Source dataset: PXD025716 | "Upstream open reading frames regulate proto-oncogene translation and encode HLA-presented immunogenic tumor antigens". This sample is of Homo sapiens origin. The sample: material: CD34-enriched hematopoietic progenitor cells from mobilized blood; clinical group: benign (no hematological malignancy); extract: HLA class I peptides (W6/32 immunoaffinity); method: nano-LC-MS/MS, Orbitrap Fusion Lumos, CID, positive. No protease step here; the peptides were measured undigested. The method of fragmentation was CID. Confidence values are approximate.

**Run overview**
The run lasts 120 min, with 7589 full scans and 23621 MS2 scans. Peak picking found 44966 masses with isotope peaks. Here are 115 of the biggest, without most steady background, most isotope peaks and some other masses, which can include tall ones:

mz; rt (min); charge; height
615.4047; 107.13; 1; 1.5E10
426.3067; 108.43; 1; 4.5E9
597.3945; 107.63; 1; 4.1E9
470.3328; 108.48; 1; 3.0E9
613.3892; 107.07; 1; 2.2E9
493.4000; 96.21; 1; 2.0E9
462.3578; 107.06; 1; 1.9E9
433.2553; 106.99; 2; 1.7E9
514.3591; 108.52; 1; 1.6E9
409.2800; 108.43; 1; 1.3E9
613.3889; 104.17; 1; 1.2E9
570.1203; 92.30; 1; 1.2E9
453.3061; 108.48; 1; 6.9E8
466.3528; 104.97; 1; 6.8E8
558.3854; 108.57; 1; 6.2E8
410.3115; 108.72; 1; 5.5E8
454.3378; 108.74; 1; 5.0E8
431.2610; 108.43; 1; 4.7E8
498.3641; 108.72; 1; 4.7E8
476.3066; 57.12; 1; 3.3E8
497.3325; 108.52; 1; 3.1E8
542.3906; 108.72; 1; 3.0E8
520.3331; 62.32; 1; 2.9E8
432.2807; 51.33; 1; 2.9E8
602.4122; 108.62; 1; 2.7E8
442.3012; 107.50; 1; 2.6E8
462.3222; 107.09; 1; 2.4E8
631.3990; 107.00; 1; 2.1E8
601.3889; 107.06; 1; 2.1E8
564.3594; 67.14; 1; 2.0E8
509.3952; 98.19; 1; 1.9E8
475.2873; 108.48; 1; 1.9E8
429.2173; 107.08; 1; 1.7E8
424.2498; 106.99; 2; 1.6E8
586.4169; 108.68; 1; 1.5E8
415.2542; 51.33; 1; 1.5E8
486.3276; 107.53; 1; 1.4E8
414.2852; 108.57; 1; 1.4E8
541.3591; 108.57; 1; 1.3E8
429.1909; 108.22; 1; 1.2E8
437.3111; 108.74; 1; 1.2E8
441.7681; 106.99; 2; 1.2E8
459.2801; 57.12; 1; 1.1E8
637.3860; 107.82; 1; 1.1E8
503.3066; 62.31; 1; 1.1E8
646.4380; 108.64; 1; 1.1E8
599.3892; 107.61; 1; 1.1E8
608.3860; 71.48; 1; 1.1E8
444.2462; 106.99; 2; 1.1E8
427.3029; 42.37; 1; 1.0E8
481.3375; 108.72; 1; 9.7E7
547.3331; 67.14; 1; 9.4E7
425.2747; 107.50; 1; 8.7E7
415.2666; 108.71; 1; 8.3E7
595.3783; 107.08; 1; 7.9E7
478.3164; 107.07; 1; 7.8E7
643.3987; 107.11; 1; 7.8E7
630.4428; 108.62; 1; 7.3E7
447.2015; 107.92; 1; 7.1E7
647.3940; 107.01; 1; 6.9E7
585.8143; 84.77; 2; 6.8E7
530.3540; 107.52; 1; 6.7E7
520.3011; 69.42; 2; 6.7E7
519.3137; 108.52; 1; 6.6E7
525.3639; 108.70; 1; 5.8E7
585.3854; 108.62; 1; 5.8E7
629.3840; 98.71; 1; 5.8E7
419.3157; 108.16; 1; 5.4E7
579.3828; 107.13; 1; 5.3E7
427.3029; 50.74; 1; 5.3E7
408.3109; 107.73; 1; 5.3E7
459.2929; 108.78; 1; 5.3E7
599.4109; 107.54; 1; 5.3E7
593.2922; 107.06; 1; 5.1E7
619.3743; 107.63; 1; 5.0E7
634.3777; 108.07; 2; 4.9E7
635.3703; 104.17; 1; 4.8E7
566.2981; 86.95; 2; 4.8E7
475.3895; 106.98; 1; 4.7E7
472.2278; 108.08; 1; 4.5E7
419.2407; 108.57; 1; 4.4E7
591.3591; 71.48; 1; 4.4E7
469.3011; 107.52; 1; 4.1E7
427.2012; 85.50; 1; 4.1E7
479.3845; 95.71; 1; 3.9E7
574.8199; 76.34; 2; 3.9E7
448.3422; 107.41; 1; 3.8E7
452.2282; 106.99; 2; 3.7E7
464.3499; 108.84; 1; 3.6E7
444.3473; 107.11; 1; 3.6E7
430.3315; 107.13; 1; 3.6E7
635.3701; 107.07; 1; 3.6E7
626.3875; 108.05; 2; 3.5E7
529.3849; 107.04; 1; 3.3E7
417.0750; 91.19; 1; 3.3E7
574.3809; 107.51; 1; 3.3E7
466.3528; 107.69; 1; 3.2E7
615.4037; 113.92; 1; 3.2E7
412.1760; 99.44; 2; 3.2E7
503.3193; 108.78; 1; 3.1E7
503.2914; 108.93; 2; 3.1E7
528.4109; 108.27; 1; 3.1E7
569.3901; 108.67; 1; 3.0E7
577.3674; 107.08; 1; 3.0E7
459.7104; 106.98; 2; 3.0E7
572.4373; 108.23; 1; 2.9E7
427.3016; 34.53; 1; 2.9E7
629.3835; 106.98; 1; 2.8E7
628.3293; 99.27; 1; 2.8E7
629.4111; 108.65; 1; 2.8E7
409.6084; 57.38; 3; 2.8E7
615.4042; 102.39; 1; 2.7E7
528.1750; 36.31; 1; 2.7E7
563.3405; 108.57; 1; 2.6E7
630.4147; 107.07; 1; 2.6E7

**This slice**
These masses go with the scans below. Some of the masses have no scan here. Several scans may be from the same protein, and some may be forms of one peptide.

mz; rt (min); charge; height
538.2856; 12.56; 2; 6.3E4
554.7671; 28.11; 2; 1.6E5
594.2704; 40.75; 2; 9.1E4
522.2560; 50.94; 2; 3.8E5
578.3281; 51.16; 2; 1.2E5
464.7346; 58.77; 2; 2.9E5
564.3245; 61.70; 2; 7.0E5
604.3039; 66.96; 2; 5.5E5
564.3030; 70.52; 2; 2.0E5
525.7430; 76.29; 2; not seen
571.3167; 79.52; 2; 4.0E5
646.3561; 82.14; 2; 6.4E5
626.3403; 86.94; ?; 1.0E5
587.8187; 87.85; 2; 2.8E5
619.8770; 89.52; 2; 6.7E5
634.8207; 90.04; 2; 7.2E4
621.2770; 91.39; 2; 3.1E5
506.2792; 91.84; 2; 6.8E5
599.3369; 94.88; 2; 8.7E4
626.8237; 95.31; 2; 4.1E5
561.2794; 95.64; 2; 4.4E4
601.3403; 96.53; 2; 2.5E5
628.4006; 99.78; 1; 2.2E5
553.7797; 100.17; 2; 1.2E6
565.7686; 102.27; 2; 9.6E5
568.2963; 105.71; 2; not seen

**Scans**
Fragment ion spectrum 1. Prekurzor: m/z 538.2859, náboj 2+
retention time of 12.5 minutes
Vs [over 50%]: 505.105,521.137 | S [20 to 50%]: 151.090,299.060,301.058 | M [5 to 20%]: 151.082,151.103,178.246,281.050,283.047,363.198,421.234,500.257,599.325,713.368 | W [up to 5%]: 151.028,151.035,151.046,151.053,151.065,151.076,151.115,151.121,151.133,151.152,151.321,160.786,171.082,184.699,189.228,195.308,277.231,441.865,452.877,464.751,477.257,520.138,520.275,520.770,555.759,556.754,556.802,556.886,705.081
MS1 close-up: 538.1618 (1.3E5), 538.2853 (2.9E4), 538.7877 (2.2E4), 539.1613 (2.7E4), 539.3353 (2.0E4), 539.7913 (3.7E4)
Peaks accounted for:
| m/z | ion |
|---|---|
| 500.257 | y4+ |
| 599.325 | y5+ |
| 421.234 | y7++ |
| 464.751 | y8++ |
| 363.198 | b3+ |
| 713.368 | b6+ |
Proposed peptides:
1. FSKNVHSTR [90%]
Protein: Apoptosis inhibitor 5 (API5, Q9BZZ5)

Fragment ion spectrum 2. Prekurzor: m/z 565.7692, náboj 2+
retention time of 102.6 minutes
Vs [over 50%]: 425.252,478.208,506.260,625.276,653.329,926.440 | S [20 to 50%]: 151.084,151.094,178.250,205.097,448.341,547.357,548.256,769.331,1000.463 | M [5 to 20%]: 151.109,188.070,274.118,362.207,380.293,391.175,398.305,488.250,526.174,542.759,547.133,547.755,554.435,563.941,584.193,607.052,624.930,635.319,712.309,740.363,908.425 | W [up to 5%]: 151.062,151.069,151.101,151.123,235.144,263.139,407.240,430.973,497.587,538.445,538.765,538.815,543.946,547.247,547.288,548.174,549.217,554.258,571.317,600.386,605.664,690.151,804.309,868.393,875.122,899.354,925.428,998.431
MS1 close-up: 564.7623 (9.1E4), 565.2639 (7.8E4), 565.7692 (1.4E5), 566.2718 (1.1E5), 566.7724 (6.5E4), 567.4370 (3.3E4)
Peaks accounted for:
| m/z | ion |
|---|---|
| 205.097 | y1+ |
| 391.175 | y2+ |
| 478.208 | y3+ |
| 625.276 | y4+ |
| 712.309 | y5+ |
| 769.331 | y6+ |
| 868.393 | y7+ |
| 263.139 | b2+ |
| 362.207 | b3+ |
| 506.260 | b5+ |
| 653.329 | b6+ |
| 740.363 | b7+ |
| 926.440 | b8+ |
| 488.250 | b5-H2O+ |
| 635.319 | b6-H2O+ |
| 908.425 | b8-H2O+ |
| 235.144 | a2+ |
| 274.118 | int SW |
Proposed peptides:
1. VYVGSFSWW [99%]
Protein: Cleavage and polyadenylation specificity factor subunit 7 (CPSF7, Q8N684)

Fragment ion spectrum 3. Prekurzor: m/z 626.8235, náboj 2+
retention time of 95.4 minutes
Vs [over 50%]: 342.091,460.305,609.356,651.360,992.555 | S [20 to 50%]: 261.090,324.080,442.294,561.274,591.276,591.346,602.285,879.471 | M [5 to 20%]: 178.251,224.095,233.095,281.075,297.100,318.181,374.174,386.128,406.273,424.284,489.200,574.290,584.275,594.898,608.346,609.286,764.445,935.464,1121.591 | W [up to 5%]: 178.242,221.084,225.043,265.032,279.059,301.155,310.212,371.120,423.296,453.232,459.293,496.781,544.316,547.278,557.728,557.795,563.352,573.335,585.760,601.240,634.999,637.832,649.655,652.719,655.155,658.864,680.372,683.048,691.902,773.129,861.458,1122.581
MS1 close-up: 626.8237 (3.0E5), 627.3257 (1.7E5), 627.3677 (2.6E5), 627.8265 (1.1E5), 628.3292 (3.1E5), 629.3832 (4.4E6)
Peaks accounted for:
| m/z | ion |
|---|---|
| 318.181 | y2+ |
| 651.360 | y5+ |
| 764.445 | y6+ |
| 879.471 | y7+ |
| 992.555 | y8+ |
| 496.781 | y8++ |
| 1121.591 | y9+ |
| 261.090 | b2+ |
| 374.174 | b3+ |
| 489.200 | b4+ |
| 602.285 | b5+ |
| 935.464 | b8+ |
| 561.274 | b9++ |
| 861.458 | y7-H2O+ |
| 584.275 | b5-H2O+ |
| 233.095 | a2+ |
| 574.290 | a5+ |
Proposed peptides:
1. MEIDIPHVWL [99%]
Protein: Eukaryotic translation initiation factor 4 gamma 1 (EIF4G1, Q04637)

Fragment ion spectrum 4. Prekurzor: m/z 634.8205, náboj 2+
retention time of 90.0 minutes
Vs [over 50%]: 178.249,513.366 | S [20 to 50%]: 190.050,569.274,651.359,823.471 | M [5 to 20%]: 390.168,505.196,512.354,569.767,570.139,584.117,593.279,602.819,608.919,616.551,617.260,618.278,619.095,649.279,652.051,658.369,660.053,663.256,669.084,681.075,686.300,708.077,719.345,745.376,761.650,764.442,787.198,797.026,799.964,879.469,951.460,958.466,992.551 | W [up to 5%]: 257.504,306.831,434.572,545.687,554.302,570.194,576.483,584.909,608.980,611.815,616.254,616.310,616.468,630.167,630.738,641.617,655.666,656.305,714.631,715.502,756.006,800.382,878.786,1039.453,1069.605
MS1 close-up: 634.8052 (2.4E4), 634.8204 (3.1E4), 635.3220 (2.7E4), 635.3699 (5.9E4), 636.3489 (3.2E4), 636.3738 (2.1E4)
Against scan 3, the neutral mass is about 15.99 Da heavier. Shared peaks include that scan's y5+, y6+, y7+ and y8+. Shifted by that mass, divided by the ion's charge: that scan's b3+ to 390.168, b4+ to 505.196, b5+ to 618.278, b8+ to 951.460, b9++ to 569.274.
Peaks accounted for:
| m/z | ion |
|---|---|
| 554.302 | y4+ |
| 651.359 | y5+ |
| 764.442 | y6+ |
| 879.469 | y7+ |
| 992.551 | y8+ |
| 390.168 | b3+ |
| 505.196 | b4+ |
| 618.278 | b5+ |
| 951.460 | b8+ |
| 569.274 | b9++ |
| 602.819 | parent-CH4SO++ |
Proposed peptides:
1. M(ox)EIDIPHVWL [99%]
Protein: Eukaryotic translation initiation factor 4 gamma 1 (EIF4G1, Q04637)

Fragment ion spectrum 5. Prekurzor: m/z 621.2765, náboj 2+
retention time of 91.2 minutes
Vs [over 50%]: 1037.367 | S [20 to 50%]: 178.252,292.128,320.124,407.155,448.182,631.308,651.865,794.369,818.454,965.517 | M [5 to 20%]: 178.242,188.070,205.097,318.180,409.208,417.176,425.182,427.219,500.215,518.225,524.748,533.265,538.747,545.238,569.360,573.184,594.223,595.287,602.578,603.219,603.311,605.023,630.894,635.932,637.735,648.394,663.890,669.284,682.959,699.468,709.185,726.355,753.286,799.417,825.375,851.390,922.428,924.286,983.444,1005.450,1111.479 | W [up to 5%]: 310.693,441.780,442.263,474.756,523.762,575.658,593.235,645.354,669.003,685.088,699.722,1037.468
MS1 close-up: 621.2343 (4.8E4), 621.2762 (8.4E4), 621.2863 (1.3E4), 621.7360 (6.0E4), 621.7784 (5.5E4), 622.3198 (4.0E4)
Peaks accounted for:
| m/z | ion |
|---|---|
| 205.097 | y1+ |
| 320.124 | y2+ |
| 448.182 | y3+ |
| 825.375 | y6+ |
| 417.176 | b3+ |
| 518.225 | b4+ |
| 631.308 | b5+ |
| 794.369 | b6+ |
| 922.428 | b7+ |
| 593.235 | y4-H2O+ |
| 594.223 | y4-NH3+ |
| 500.215 | b4-H2O+ |
| 603.311 | a5+ |
| 407.155 | int YQD |
Proposed peptides:
1. TEWTIYQDW [99%]
Protein: Deoxycytidine kinase (DCK, P27707)
Further peaks fit a co-eluting peptide: NYFPFQWKL [z=2] - b3+ 425.182, y6+ 818.454, y7+ 965.517, b7+ 983.444

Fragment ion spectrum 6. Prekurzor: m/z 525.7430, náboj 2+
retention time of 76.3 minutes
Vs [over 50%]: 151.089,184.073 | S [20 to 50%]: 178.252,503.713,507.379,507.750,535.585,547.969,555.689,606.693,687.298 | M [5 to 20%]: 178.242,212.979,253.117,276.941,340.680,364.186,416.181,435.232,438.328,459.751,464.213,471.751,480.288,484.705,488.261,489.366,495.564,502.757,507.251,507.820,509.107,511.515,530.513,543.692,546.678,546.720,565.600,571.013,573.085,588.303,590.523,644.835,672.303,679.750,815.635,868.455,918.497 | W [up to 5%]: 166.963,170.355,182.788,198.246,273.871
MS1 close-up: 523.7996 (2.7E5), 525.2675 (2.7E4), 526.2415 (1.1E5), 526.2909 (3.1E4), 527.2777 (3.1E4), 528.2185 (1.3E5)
Peaks accounted for:
| m/z | ion |
|---|---|
| 253.117 | y2+ |
| 416.181 | y3+ |
| 687.298 | y6+ |
| 364.186 | b3+ |
Proposed peptides:
1. SYLPSSYSF [90%]
Protein: Zinc finger protein 609 (ZNF609, O15014)

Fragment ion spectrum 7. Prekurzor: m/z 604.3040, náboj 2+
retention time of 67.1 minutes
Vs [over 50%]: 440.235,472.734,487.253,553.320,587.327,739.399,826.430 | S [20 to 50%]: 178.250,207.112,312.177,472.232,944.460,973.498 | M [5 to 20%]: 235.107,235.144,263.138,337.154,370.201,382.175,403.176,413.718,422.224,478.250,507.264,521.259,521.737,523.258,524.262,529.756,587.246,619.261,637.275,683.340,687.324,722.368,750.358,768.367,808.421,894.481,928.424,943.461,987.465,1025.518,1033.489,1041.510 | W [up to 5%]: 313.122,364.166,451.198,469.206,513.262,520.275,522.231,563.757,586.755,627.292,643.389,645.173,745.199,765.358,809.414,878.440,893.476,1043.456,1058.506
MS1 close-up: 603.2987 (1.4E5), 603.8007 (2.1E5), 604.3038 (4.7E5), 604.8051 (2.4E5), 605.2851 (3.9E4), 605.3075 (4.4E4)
Peaks accounted for:
| m/z | ion |
|---|---|
| 312.177 | y2+ |
| 440.235 | y3+ |
| 553.320 | y4+ |
| 739.399 | y5+ |
| 370.201 | y5++ |
| 826.430 | y6+ |
| 413.718 | y6++ |
| 973.498 | y7+ |
| 487.253 | y7++ |
| 235.107 | b2+ |
| 382.175 | b3+ |
| 469.206 | b4+ |
| 768.367 | b6+ |
| 1033.489 | b8+ |
| 422.224 | y3-H2O+ |
| 722.368 | y5-NH3+ |
| 808.421 | y6-H2O+ |
| 478.250 | y7-H2O++ |
| 364.166 | b3-H2O+ |
| 451.198 | b4-H2O+ |
| 637.275 | b5-H2O+ |
| 750.358 | b6-H2O+ |
| 207.112 | a2+ |
Proposed peptides:
1. SFFSWIQHR [99%]
Protein: Melanoma-associated antigen D4 (MAGED4, Q96JG8)

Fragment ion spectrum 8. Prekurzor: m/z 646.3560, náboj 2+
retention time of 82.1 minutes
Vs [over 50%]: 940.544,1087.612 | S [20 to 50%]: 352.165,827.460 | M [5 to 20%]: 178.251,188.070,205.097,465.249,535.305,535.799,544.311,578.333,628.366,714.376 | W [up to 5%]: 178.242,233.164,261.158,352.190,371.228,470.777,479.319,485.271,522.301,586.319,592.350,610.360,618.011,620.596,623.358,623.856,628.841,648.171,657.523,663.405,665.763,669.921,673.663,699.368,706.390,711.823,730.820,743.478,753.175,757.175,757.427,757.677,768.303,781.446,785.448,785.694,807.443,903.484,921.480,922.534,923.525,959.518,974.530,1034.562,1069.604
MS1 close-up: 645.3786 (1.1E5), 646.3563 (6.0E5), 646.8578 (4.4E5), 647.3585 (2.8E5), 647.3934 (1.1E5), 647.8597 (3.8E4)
Peaks accounted for:
| m/z | ion |
|---|---|
| 205.097 | y1+ |
| 352.165 | y2+ |
| 465.249 | y3+ |
| 578.333 | y4+ |
| 706.390 | y5+ |
| 807.443 | y6+ |
| 921.480 | y7+ |
| 1034.562 | y8+ |
| 371.228 | b3+ |
| 485.271 | b4+ |
| 586.319 | b5+ |
| 714.376 | b6+ |
| 827.460 | b7+ |
| 940.544 | b8+ |
| 470.777 | b8++ |
| 1087.612 | b9+ |
| 544.311 | b9++ |
| 922.534 | b8-H2O+ |
| 923.525 | b8-NH3+ |
| 1069.604 | b9-H2O+ |
| 535.305 | b9-H2O++ |
| 535.799 | b9-NH3++ |
| 233.164 | int LF-CO |
| 261.158 | int LF |
Proposed peptides:
1. KEINTQILFW [99%]
Protein: Testis-expressed protein 30 (TEX30, Q5JUR7)

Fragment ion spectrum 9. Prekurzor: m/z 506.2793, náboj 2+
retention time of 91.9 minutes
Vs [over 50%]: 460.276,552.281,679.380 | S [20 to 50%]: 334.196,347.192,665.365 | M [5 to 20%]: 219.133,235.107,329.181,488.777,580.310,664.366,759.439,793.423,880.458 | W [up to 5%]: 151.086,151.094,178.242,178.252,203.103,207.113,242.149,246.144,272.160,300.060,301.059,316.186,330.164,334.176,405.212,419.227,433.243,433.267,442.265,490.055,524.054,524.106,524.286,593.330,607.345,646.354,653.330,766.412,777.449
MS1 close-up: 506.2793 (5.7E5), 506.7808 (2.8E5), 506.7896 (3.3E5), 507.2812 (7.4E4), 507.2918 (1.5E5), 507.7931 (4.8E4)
Peaks accounted for:
| m/z | ion |
|---|---|
| 219.133 | y2+ |
| 347.192 | y3+ |
| 460.276 | y4+ |
| 607.345 | y5+ |
| 664.366 | y6+ |
| 777.449 | y7+ |
| 235.107 | b2+ |
| 405.212 | b4+ |
| 552.281 | b5+ |
| 665.365 | b6+ |
| 793.423 | b7+ |
| 880.458 | b8+ |
| 329.181 | y3-H2O+ |
| 330.164 | y3-NH3+ |
| 442.265 | y4-H2O+ |
| 646.354 | y6-H2O+ |
| 759.439 | y7-H2O+ |
| 207.113 | a2+ |
| 524.286 | a5+ |
| 242.149 | int IQ |
| 334.176 | int YIG |
Proposed peptides:
1. AYIGFIQSL [99%]
Protein: Nck-associated protein 1-like (NCKAP1L, P55160)

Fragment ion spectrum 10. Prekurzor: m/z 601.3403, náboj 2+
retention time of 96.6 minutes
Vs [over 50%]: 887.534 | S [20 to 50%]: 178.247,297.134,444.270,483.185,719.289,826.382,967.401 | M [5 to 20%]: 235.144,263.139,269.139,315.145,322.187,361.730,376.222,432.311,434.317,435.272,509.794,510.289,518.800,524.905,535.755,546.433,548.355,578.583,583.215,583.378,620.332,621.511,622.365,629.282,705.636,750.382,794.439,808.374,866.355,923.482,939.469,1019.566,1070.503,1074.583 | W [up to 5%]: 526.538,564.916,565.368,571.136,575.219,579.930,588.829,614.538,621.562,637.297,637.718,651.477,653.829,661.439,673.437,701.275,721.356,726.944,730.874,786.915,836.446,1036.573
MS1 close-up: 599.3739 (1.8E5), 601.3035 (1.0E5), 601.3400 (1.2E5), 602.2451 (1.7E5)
Peaks accounted for:
| m/z | ion |
|---|---|
| 322.187 | y2+ |
| 435.272 | y3+ |
| 548.355 | y4+ |
| 661.439 | y5+ |
| 887.534 | y7+ |
| 444.270 | y7++ |
| 315.145 | b2+ |
| 518.800 | b8++ |
| 297.134 | b2-H2O+ |
| 637.297 | b5-NH3+ |
| 750.382 | b6-NH3+ |
| 1019.566 | b8-NH3+ |
| 509.794 | b8-H2O++ |
| 510.289 | b8-NH3++ |
Proposed peptides:
1. QWPELLLRF [99%]
Protein: Putative FERM domain-containing protein FRMD8P1 (FRMD8P1, Q9BZ68) (or a close relative)

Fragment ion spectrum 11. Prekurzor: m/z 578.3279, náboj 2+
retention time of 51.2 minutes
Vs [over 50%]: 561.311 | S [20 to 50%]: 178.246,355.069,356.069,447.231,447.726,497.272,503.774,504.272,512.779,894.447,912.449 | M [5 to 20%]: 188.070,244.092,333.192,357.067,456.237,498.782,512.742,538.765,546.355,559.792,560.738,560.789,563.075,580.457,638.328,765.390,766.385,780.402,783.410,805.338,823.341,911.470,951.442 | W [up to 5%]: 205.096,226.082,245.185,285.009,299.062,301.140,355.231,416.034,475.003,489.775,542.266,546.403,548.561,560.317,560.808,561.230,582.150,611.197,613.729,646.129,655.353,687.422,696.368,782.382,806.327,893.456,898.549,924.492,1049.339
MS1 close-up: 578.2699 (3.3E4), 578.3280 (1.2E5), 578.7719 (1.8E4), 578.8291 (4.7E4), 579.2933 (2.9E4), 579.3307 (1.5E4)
Peaks accounted for:
| m/z | ion |
|---|---|
| 245.185 | y2+ |
| 898.549 | y7+ |
| 542.266 | b4+ |
| 655.353 | b5+ |
| 783.410 | b6+ |
| 911.470 | b7+ |
| 456.237 | b7++ |
| 512.779 | b8++ |
| 355.231 | y3-H2O+ |
| 638.328 | b5-NH3+ |
| 765.390 | b6-H2O+ |
| 766.385 | b6-NH3+ |
| 893.456 | b7-H2O+ |
| 894.447 | b7-NH3+ |
| 447.231 | b7-H2O++ |
| 447.726 | b7-NH3++ |
| 503.774 | b8-H2O++ |
| 504.272 | b8-NH3++ |
Proposed peptides:
1. EQRQLQQLL [99%]
Protein: RIMS-binding protein 3A (RIMBP3, Q9UFD9) (or a close relative)
Further peaks fit a co-eluting peptide: NESEYTVKW [z=2] - y1+ 205.096, b2+ 244.092, y2+ 333.192, y5+ 696.368, b7+ 823.341, y7+ 912.449, b8+ 951.442

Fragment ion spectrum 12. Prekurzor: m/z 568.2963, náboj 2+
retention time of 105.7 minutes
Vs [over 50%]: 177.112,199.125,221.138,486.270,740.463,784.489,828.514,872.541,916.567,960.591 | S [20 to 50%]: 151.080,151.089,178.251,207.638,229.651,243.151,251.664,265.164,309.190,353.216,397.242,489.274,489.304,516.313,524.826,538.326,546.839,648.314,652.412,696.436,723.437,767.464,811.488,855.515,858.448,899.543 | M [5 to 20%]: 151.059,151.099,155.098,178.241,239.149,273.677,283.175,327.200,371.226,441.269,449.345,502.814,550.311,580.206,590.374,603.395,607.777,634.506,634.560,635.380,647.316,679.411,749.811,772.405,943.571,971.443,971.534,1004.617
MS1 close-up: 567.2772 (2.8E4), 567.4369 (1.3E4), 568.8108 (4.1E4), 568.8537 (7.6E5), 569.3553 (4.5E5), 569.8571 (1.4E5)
Peaks accounted for:
| m/z | ion |
|---|---|
| 489.274 | y4+ |
| 772.405 | y6+ |
| 647.316 | b5+ |
Proposed peptides:
1. TYVPWPLM(ox)L [90%]
Protein: tRNA wybutosine-synthesizing protein 4 (LCMT2, O60294)
Further peaks fit a co-eluting peptide: HYSLFPLLF [z=2] - y4+ 489.304, b5+ 648.314, b7+ 858.448, b8+ 971.534

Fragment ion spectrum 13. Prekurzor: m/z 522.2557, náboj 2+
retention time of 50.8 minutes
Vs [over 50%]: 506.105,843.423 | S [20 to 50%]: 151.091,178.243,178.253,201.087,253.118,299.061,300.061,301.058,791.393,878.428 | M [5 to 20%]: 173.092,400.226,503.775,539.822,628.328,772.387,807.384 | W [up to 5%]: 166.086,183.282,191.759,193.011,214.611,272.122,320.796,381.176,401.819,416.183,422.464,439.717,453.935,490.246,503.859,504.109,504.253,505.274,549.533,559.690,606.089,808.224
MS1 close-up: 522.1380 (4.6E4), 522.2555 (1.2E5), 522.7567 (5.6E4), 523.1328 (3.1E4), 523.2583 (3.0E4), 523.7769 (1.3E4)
Peaks accounted for:
| m/z | ion |
|---|---|
| 166.086 | y1+ |
| 253.118 | y2+ |
| 416.183 | y3+ |
| 772.387 | y6+ |
| 843.423 | y7+ |
| 201.087 | b2+ |
| 272.122 | b3+ |
| 628.328 | b6+ |
| 791.393 | b7+ |
| 878.428 | b8+ |
| 439.717 | b8++ |
| 173.092 | a2+ |
Proposed peptides:
1. AEADKIYSF [99%]
Protein: Zinc finger protein 609 (ZNF609, O15014)

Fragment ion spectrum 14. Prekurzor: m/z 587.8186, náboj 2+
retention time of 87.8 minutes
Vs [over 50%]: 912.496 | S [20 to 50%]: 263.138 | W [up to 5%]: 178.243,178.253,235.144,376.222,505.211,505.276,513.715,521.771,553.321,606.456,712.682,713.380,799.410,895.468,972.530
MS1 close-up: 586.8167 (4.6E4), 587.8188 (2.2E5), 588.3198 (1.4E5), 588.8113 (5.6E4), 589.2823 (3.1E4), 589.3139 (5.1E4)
Peaks accounted for:
| m/z | ion |
|---|---|
| 376.222 | y3+ |
| 263.138 | b2+ |
| 799.410 | b6+ |
| 912.496 | b7+ |
| 505.276 | b8++ |
| 895.468 | b7-NH3+ |
| 235.144 | a2+ |
Proposed peptides:
1. VYFKNFIPF [99%]
Protein: Retinoblastoma-associated protein (RB1, P06400)

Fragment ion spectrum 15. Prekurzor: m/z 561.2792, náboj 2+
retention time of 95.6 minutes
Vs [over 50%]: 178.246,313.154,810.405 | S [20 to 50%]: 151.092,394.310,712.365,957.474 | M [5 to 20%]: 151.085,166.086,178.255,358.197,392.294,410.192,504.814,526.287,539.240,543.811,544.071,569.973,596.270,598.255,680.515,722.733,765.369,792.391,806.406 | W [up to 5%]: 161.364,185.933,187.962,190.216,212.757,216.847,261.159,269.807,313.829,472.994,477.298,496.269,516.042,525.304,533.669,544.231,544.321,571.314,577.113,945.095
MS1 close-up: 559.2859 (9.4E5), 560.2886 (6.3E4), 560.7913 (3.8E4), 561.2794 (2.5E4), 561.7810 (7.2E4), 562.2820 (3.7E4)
Peaks accounted for:
| m/z | ion |
|---|---|
| 410.192 | y3+ |
| 596.270 | y4+ |
| 806.406 | y6+ |
| 526.287 | b5+ |
| 712.365 | b6+ |
Proposed peptides:
1. SEVPIWLDY [90%]
Protein: Autophagy-related protein 2 homolog A (ATG2A, Q2TAZ0)

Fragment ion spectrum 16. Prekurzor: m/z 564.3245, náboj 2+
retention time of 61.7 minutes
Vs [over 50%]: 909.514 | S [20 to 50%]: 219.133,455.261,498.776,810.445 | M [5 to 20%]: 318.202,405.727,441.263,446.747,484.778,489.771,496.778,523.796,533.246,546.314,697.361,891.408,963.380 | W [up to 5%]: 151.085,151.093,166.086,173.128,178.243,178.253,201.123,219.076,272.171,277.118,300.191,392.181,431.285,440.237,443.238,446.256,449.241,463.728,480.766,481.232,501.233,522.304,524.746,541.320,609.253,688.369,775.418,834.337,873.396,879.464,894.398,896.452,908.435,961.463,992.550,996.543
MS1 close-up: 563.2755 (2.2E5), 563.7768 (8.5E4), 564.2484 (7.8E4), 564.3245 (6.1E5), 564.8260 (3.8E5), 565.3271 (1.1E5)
Peaks accounted for:
| m/z | ion |
|---|---|
| 219.133 | y2+ |
| 318.202 | y3+ |
| 431.285 | y4+ |
| 697.361 | b6+ |
| 810.445 | b7+ |
| 405.727 | b7++ |
| 909.514 | b8+ |
| 455.261 | b8++ |
| 996.543 | b9+ |
| 498.776 | b9++ |
| 201.123 | y2-H2O+ |
| 300.191 | y3-H2O+ |
| 446.256 | b8-H2O++ |
| 446.747 | b8-NH3++ |
| 489.771 | b9-H2O++ |
Proposed peptides:
1. SPRENILVSL [90%]

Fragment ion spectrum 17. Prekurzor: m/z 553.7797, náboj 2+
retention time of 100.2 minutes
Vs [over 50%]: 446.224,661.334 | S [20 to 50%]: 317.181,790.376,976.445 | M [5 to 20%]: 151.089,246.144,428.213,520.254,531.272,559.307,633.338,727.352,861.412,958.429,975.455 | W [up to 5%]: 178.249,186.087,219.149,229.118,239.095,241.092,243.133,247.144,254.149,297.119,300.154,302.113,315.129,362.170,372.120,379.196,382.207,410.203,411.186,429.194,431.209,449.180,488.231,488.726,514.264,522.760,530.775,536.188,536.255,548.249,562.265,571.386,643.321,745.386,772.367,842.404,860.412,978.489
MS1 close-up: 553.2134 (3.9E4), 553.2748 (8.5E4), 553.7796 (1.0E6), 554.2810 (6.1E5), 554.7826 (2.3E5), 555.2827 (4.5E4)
Peaks accounted for:
| m/z | ion |
|---|---|
| 246.144 | y2+ |
| 317.181 | y3+ |
| 446.224 | y4+ |
| 559.307 | y5+ |
| 745.386 | y6+ |
| 860.412 | y7+ |
| 247.144 | b2+ |
| 362.170 | b3+ |
| 548.249 | b4+ |
| 661.334 | b5+ |
| 790.376 | b6+ |
| 861.412 | b7+ |
| 975.455 | b8+ |
| 229.118 | y2-NH3+ |
| 300.154 | y3-NH3+ |
| 428.213 | y4-H2O+ |
| 429.194 | y4-NH3+ |
| 842.404 | y7-H2O+ |
| 643.321 | b5-H2O+ |
| 772.367 | b6-H2O+ |
| 958.429 | b8-NH3+ |
| 219.149 | a2+ |
| 520.254 | a4+ |
| 633.338 | a5+ |
| 186.087 | int AN |
| 243.133 | int IE |
| 297.119 | int EAN-H2O |
| 302.113 | int DW |
| 315.129 | int EAN |
| 449.180 | int FDW |
| 562.265 | int FDWI |
Proposed peptides:
1. VFDWIEANL [99%]
Protein: Eukaryotic translation initiation factor 4 gamma 1 (EIF4G1, Q04637)

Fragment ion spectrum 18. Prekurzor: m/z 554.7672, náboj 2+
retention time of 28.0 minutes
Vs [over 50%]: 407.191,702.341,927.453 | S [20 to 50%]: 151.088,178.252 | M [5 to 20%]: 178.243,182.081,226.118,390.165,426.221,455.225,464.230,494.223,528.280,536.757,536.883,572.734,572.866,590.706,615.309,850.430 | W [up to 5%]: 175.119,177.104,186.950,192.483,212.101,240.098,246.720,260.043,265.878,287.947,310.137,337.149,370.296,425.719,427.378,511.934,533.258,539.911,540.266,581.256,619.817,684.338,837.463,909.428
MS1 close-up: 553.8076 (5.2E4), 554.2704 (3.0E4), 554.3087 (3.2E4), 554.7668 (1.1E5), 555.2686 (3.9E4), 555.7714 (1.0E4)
Peaks accounted for:
| m/z | ion |
|---|---|
| 182.081 | y1+ |
| 310.137 | y2+ |
| 407.191 | y3+ |
| 494.223 | y4+ |
| 581.256 | y5+ |
| 528.280 | b4+ |
| 615.309 | b5+ |
| 702.341 | b6+ |
| 927.453 | b8+ |
| 464.230 | b8++ |
| 390.165 | y3-NH3+ |
| 455.225 | b8-H2O++ |
| 226.118 | int PQ |
Proposed peptides:
1. REIESSPQY [99%]
Protein: Ataxin-2-like protein (ATXN2L, Q8WWM7)

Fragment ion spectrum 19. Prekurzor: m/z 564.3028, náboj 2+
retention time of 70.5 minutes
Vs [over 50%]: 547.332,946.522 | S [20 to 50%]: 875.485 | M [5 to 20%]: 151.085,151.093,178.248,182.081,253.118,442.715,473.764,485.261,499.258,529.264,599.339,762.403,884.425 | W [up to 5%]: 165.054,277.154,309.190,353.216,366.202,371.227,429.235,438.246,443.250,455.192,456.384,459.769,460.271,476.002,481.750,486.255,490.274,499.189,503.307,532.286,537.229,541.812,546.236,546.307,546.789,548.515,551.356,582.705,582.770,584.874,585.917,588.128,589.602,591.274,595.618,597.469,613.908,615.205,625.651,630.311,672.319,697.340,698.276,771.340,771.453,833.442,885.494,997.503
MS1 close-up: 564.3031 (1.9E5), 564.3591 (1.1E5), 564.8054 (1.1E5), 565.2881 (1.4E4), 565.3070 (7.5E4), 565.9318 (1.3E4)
Peaks accounted for:
| m/z | ion |
|---|---|
| 182.081 | y1+ |
| 253.118 | y2+ |
| 366.202 | y3+ |
| 529.264 | y4+ |
| 371.227 | b3+ |
| 486.255 | b4+ |
| 599.339 | b5+ |
| 762.403 | b6+ |
| 875.485 | b7+ |
| 438.246 | b7++ |
| 946.522 | b8+ |
| 473.764 | b8++ |
| 353.216 | b3-H2O+ |
| 277.154 | int LY |
Proposed peptides:
1. KELDLYLAY [99%]
Protein: Nuclear factor 1 X-type (NFIX, Q14938) (or a close relative)

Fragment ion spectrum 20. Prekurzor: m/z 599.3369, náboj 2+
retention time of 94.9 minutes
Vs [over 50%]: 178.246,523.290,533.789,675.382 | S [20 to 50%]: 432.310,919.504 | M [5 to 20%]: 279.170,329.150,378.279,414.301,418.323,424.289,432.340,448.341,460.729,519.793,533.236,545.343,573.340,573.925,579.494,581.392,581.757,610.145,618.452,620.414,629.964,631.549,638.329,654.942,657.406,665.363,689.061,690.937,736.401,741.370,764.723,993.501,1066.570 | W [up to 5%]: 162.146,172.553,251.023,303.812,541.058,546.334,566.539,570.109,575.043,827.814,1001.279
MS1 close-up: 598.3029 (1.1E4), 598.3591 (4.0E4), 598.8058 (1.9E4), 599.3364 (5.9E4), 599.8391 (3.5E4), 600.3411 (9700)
Peaks accounted for:
| m/z | ion |
|---|---|
| 279.170 | y2+ |
| 523.290 | y4+ |
| 546.334 | b4+ |
| 675.382 | b5+ |
| 919.504 | b7+ |
| 1066.570 | b8+ |
| 533.789 | b8++ |
Proposed peptides:
1. RYILEPFFI [99%]
Protein: Cystine/glutamate transporter (SLC7A11, Q9UPY5)

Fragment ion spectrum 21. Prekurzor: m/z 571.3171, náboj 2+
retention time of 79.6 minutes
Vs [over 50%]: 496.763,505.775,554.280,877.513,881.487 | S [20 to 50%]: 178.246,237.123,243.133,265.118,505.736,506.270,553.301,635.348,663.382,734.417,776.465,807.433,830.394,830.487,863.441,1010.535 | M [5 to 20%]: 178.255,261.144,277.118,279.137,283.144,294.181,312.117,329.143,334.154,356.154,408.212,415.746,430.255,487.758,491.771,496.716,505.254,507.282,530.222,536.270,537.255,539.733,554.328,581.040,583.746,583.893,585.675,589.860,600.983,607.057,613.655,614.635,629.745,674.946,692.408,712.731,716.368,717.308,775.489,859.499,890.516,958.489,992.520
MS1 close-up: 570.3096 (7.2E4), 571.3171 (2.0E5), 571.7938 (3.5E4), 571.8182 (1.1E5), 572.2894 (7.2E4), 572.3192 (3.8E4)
Peaks accounted for:
| m/z | ion |
|---|---|
| 261.144 | y2+ |
| 408.212 | y3+ |
| 507.282 | y4+ |
| 663.382 | y5+ |
| 776.465 | y6+ |
| 877.513 | y7+ |
| 265.118 | b2+ |
| 635.348 | b5+ |
| 734.417 | b6+ |
| 881.487 | b7+ |
| 1010.535 | b8+ |
| 243.133 | y2-H2O+ |
| 859.499 | y7-H2O+ |
| 430.255 | y7-H2O++ |
| 992.520 | b8-H2O+ |
| 496.763 | b8-H2O++ |
| 237.123 | a2+ |
| 277.118 | int FE |
Proposed peptides:
1. TYTLRVFEL [99%]
Protein: Receptor-type tyrosine-protein phosphatase C (PTPRC, P08575)

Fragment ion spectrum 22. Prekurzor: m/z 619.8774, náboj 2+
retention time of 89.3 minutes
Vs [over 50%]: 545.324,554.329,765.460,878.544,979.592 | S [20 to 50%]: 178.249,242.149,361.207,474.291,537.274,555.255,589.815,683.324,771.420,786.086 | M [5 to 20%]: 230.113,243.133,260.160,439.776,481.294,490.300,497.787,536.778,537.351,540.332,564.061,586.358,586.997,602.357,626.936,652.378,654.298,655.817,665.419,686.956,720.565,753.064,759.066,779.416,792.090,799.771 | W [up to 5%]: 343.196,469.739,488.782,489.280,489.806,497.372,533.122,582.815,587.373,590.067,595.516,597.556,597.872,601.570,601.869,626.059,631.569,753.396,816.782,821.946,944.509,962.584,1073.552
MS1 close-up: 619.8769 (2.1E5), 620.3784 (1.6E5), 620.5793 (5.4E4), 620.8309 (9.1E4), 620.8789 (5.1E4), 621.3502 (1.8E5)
Peaks accounted for:
| m/z | ion |
|---|---|
| 260.160 | y2+ |
| 361.207 | y3+ |
| 474.291 | y4+ |
| 587.373 | y5+ |
| 537.351 | b5+ |
| 652.378 | b6+ |
| 765.460 | b7+ |
| 878.544 | b8+ |
| 439.776 | b8++ |
| 979.592 | b9+ |
| 490.300 | b9++ |
| 554.329 | b10++ |
| 242.149 | y2-H2O+ |
| 243.133 | y2-NH3+ |
| 343.196 | y3-H2O+ |
| 481.294 | b9-H2O++ |
| 545.324 | b10-H2O++ |
| 230.113 | int TQ |
Proposed peptides:
1. LPRVADILTQL [99%]
Protein: Apoptosis inhibitor 5 (API5, Q9BZZ5)

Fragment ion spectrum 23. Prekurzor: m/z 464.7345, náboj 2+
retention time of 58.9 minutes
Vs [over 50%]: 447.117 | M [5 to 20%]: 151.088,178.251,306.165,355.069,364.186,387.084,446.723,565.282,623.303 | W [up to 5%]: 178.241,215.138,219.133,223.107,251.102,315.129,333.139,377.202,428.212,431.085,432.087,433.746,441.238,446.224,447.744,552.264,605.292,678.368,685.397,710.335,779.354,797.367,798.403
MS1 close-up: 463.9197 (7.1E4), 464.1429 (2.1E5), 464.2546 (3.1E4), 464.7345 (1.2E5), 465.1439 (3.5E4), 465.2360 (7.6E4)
Peaks accounted for:
| m/z | ion |
|---|---|
| 219.133 | y2+ |
| 306.165 | y3+ |
| 377.202 | y4+ |
| 565.282 | y6+ |
| 678.368 | y7+ |
| 251.102 | b2+ |
| 364.186 | b3+ |
| 552.264 | b5+ |
| 623.303 | b6+ |
| 710.335 | b7+ |
| 797.367 | b8+ |
| 446.224 | y5-H2O+ |
| 605.292 | b6-H2O+ |
| 779.354 | b8-H2O+ |
| 223.107 | a2+ |
| 333.139 | int SASS |
Proposed peptides:
1. SYLTSASSL [99%]
Protein: E3 ubiquitin-protein ligase UBR5 (UBR5, O95071)

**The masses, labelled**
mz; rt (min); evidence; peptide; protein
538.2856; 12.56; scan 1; FSKNVHSTR; API5
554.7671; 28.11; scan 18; REIESSPQY; ATXN2L
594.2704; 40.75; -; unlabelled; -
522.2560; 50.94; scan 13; AEADKIYSF; ZNF609
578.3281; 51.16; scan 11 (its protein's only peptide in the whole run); EQRQLQQLL; RIMBP3 (or a close relative) (rests on one peptide)
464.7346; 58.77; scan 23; SYLTSASSL; UBR5
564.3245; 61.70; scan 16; SPRENILVSL; -
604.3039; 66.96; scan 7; SFFSWIQHR; MAGED4
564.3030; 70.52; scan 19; KELDLYLAY; NFIX (or a close relative)
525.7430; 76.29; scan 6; SYLPSSYSF; ZNF609
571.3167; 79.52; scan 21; TYTLRVFEL; PTPRC
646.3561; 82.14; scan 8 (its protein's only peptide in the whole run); KEINTQILFW; TEX30 (rests on one peptide)
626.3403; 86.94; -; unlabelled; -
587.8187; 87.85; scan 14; VYFKNFIPF; RB1
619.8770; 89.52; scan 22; LPRVADILTQL; API5
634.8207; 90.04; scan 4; M(ox)EIDIPHVWL; EIF4G1
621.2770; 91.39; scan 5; TEWTIYQDW; DCK
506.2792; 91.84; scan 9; AYIGFIQSL; NCKAP1L
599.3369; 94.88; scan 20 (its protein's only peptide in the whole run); RYILEPFFI; SLC7A11 (rests on one peptide)
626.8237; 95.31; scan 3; MEIDIPHVWL; EIF4G1
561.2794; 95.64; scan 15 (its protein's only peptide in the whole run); SEVPIWLDY; ATG2A (rests on one peptide)
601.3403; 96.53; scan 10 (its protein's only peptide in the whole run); QWPELLLRF; FRMD8P1 (or a close relative) (rests on one peptide)
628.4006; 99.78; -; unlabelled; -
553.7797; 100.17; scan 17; VFDWIEANL; EIF4G1
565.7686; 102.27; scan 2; VYVGSFSWW; CPSF7
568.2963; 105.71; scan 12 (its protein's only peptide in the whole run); TYVPWPLM(ox)L; LCMT2 (rests on one peptide)

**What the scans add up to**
- Scans 1 and 22: 2 peptides of Apoptosis inhibitor 5 (API5, Q9BZZ5). These scans cover residues 95-105 and 249-257 of its 524 residues.
- Scans 3, 4 and 17: 2 peptides of Eukaryotic translation initiation factor 4 gamma 1 (EIF4G1, Q04637). These scans cover residues 1329-1338 and 1460-1468 of its 1599 residues.
- Scans 6 and 13: 2 peptides of Zinc finger protein 609 (ZNF609, O15014). These scans cover residues 790-798 and 1258-1266 of its 1411 residues.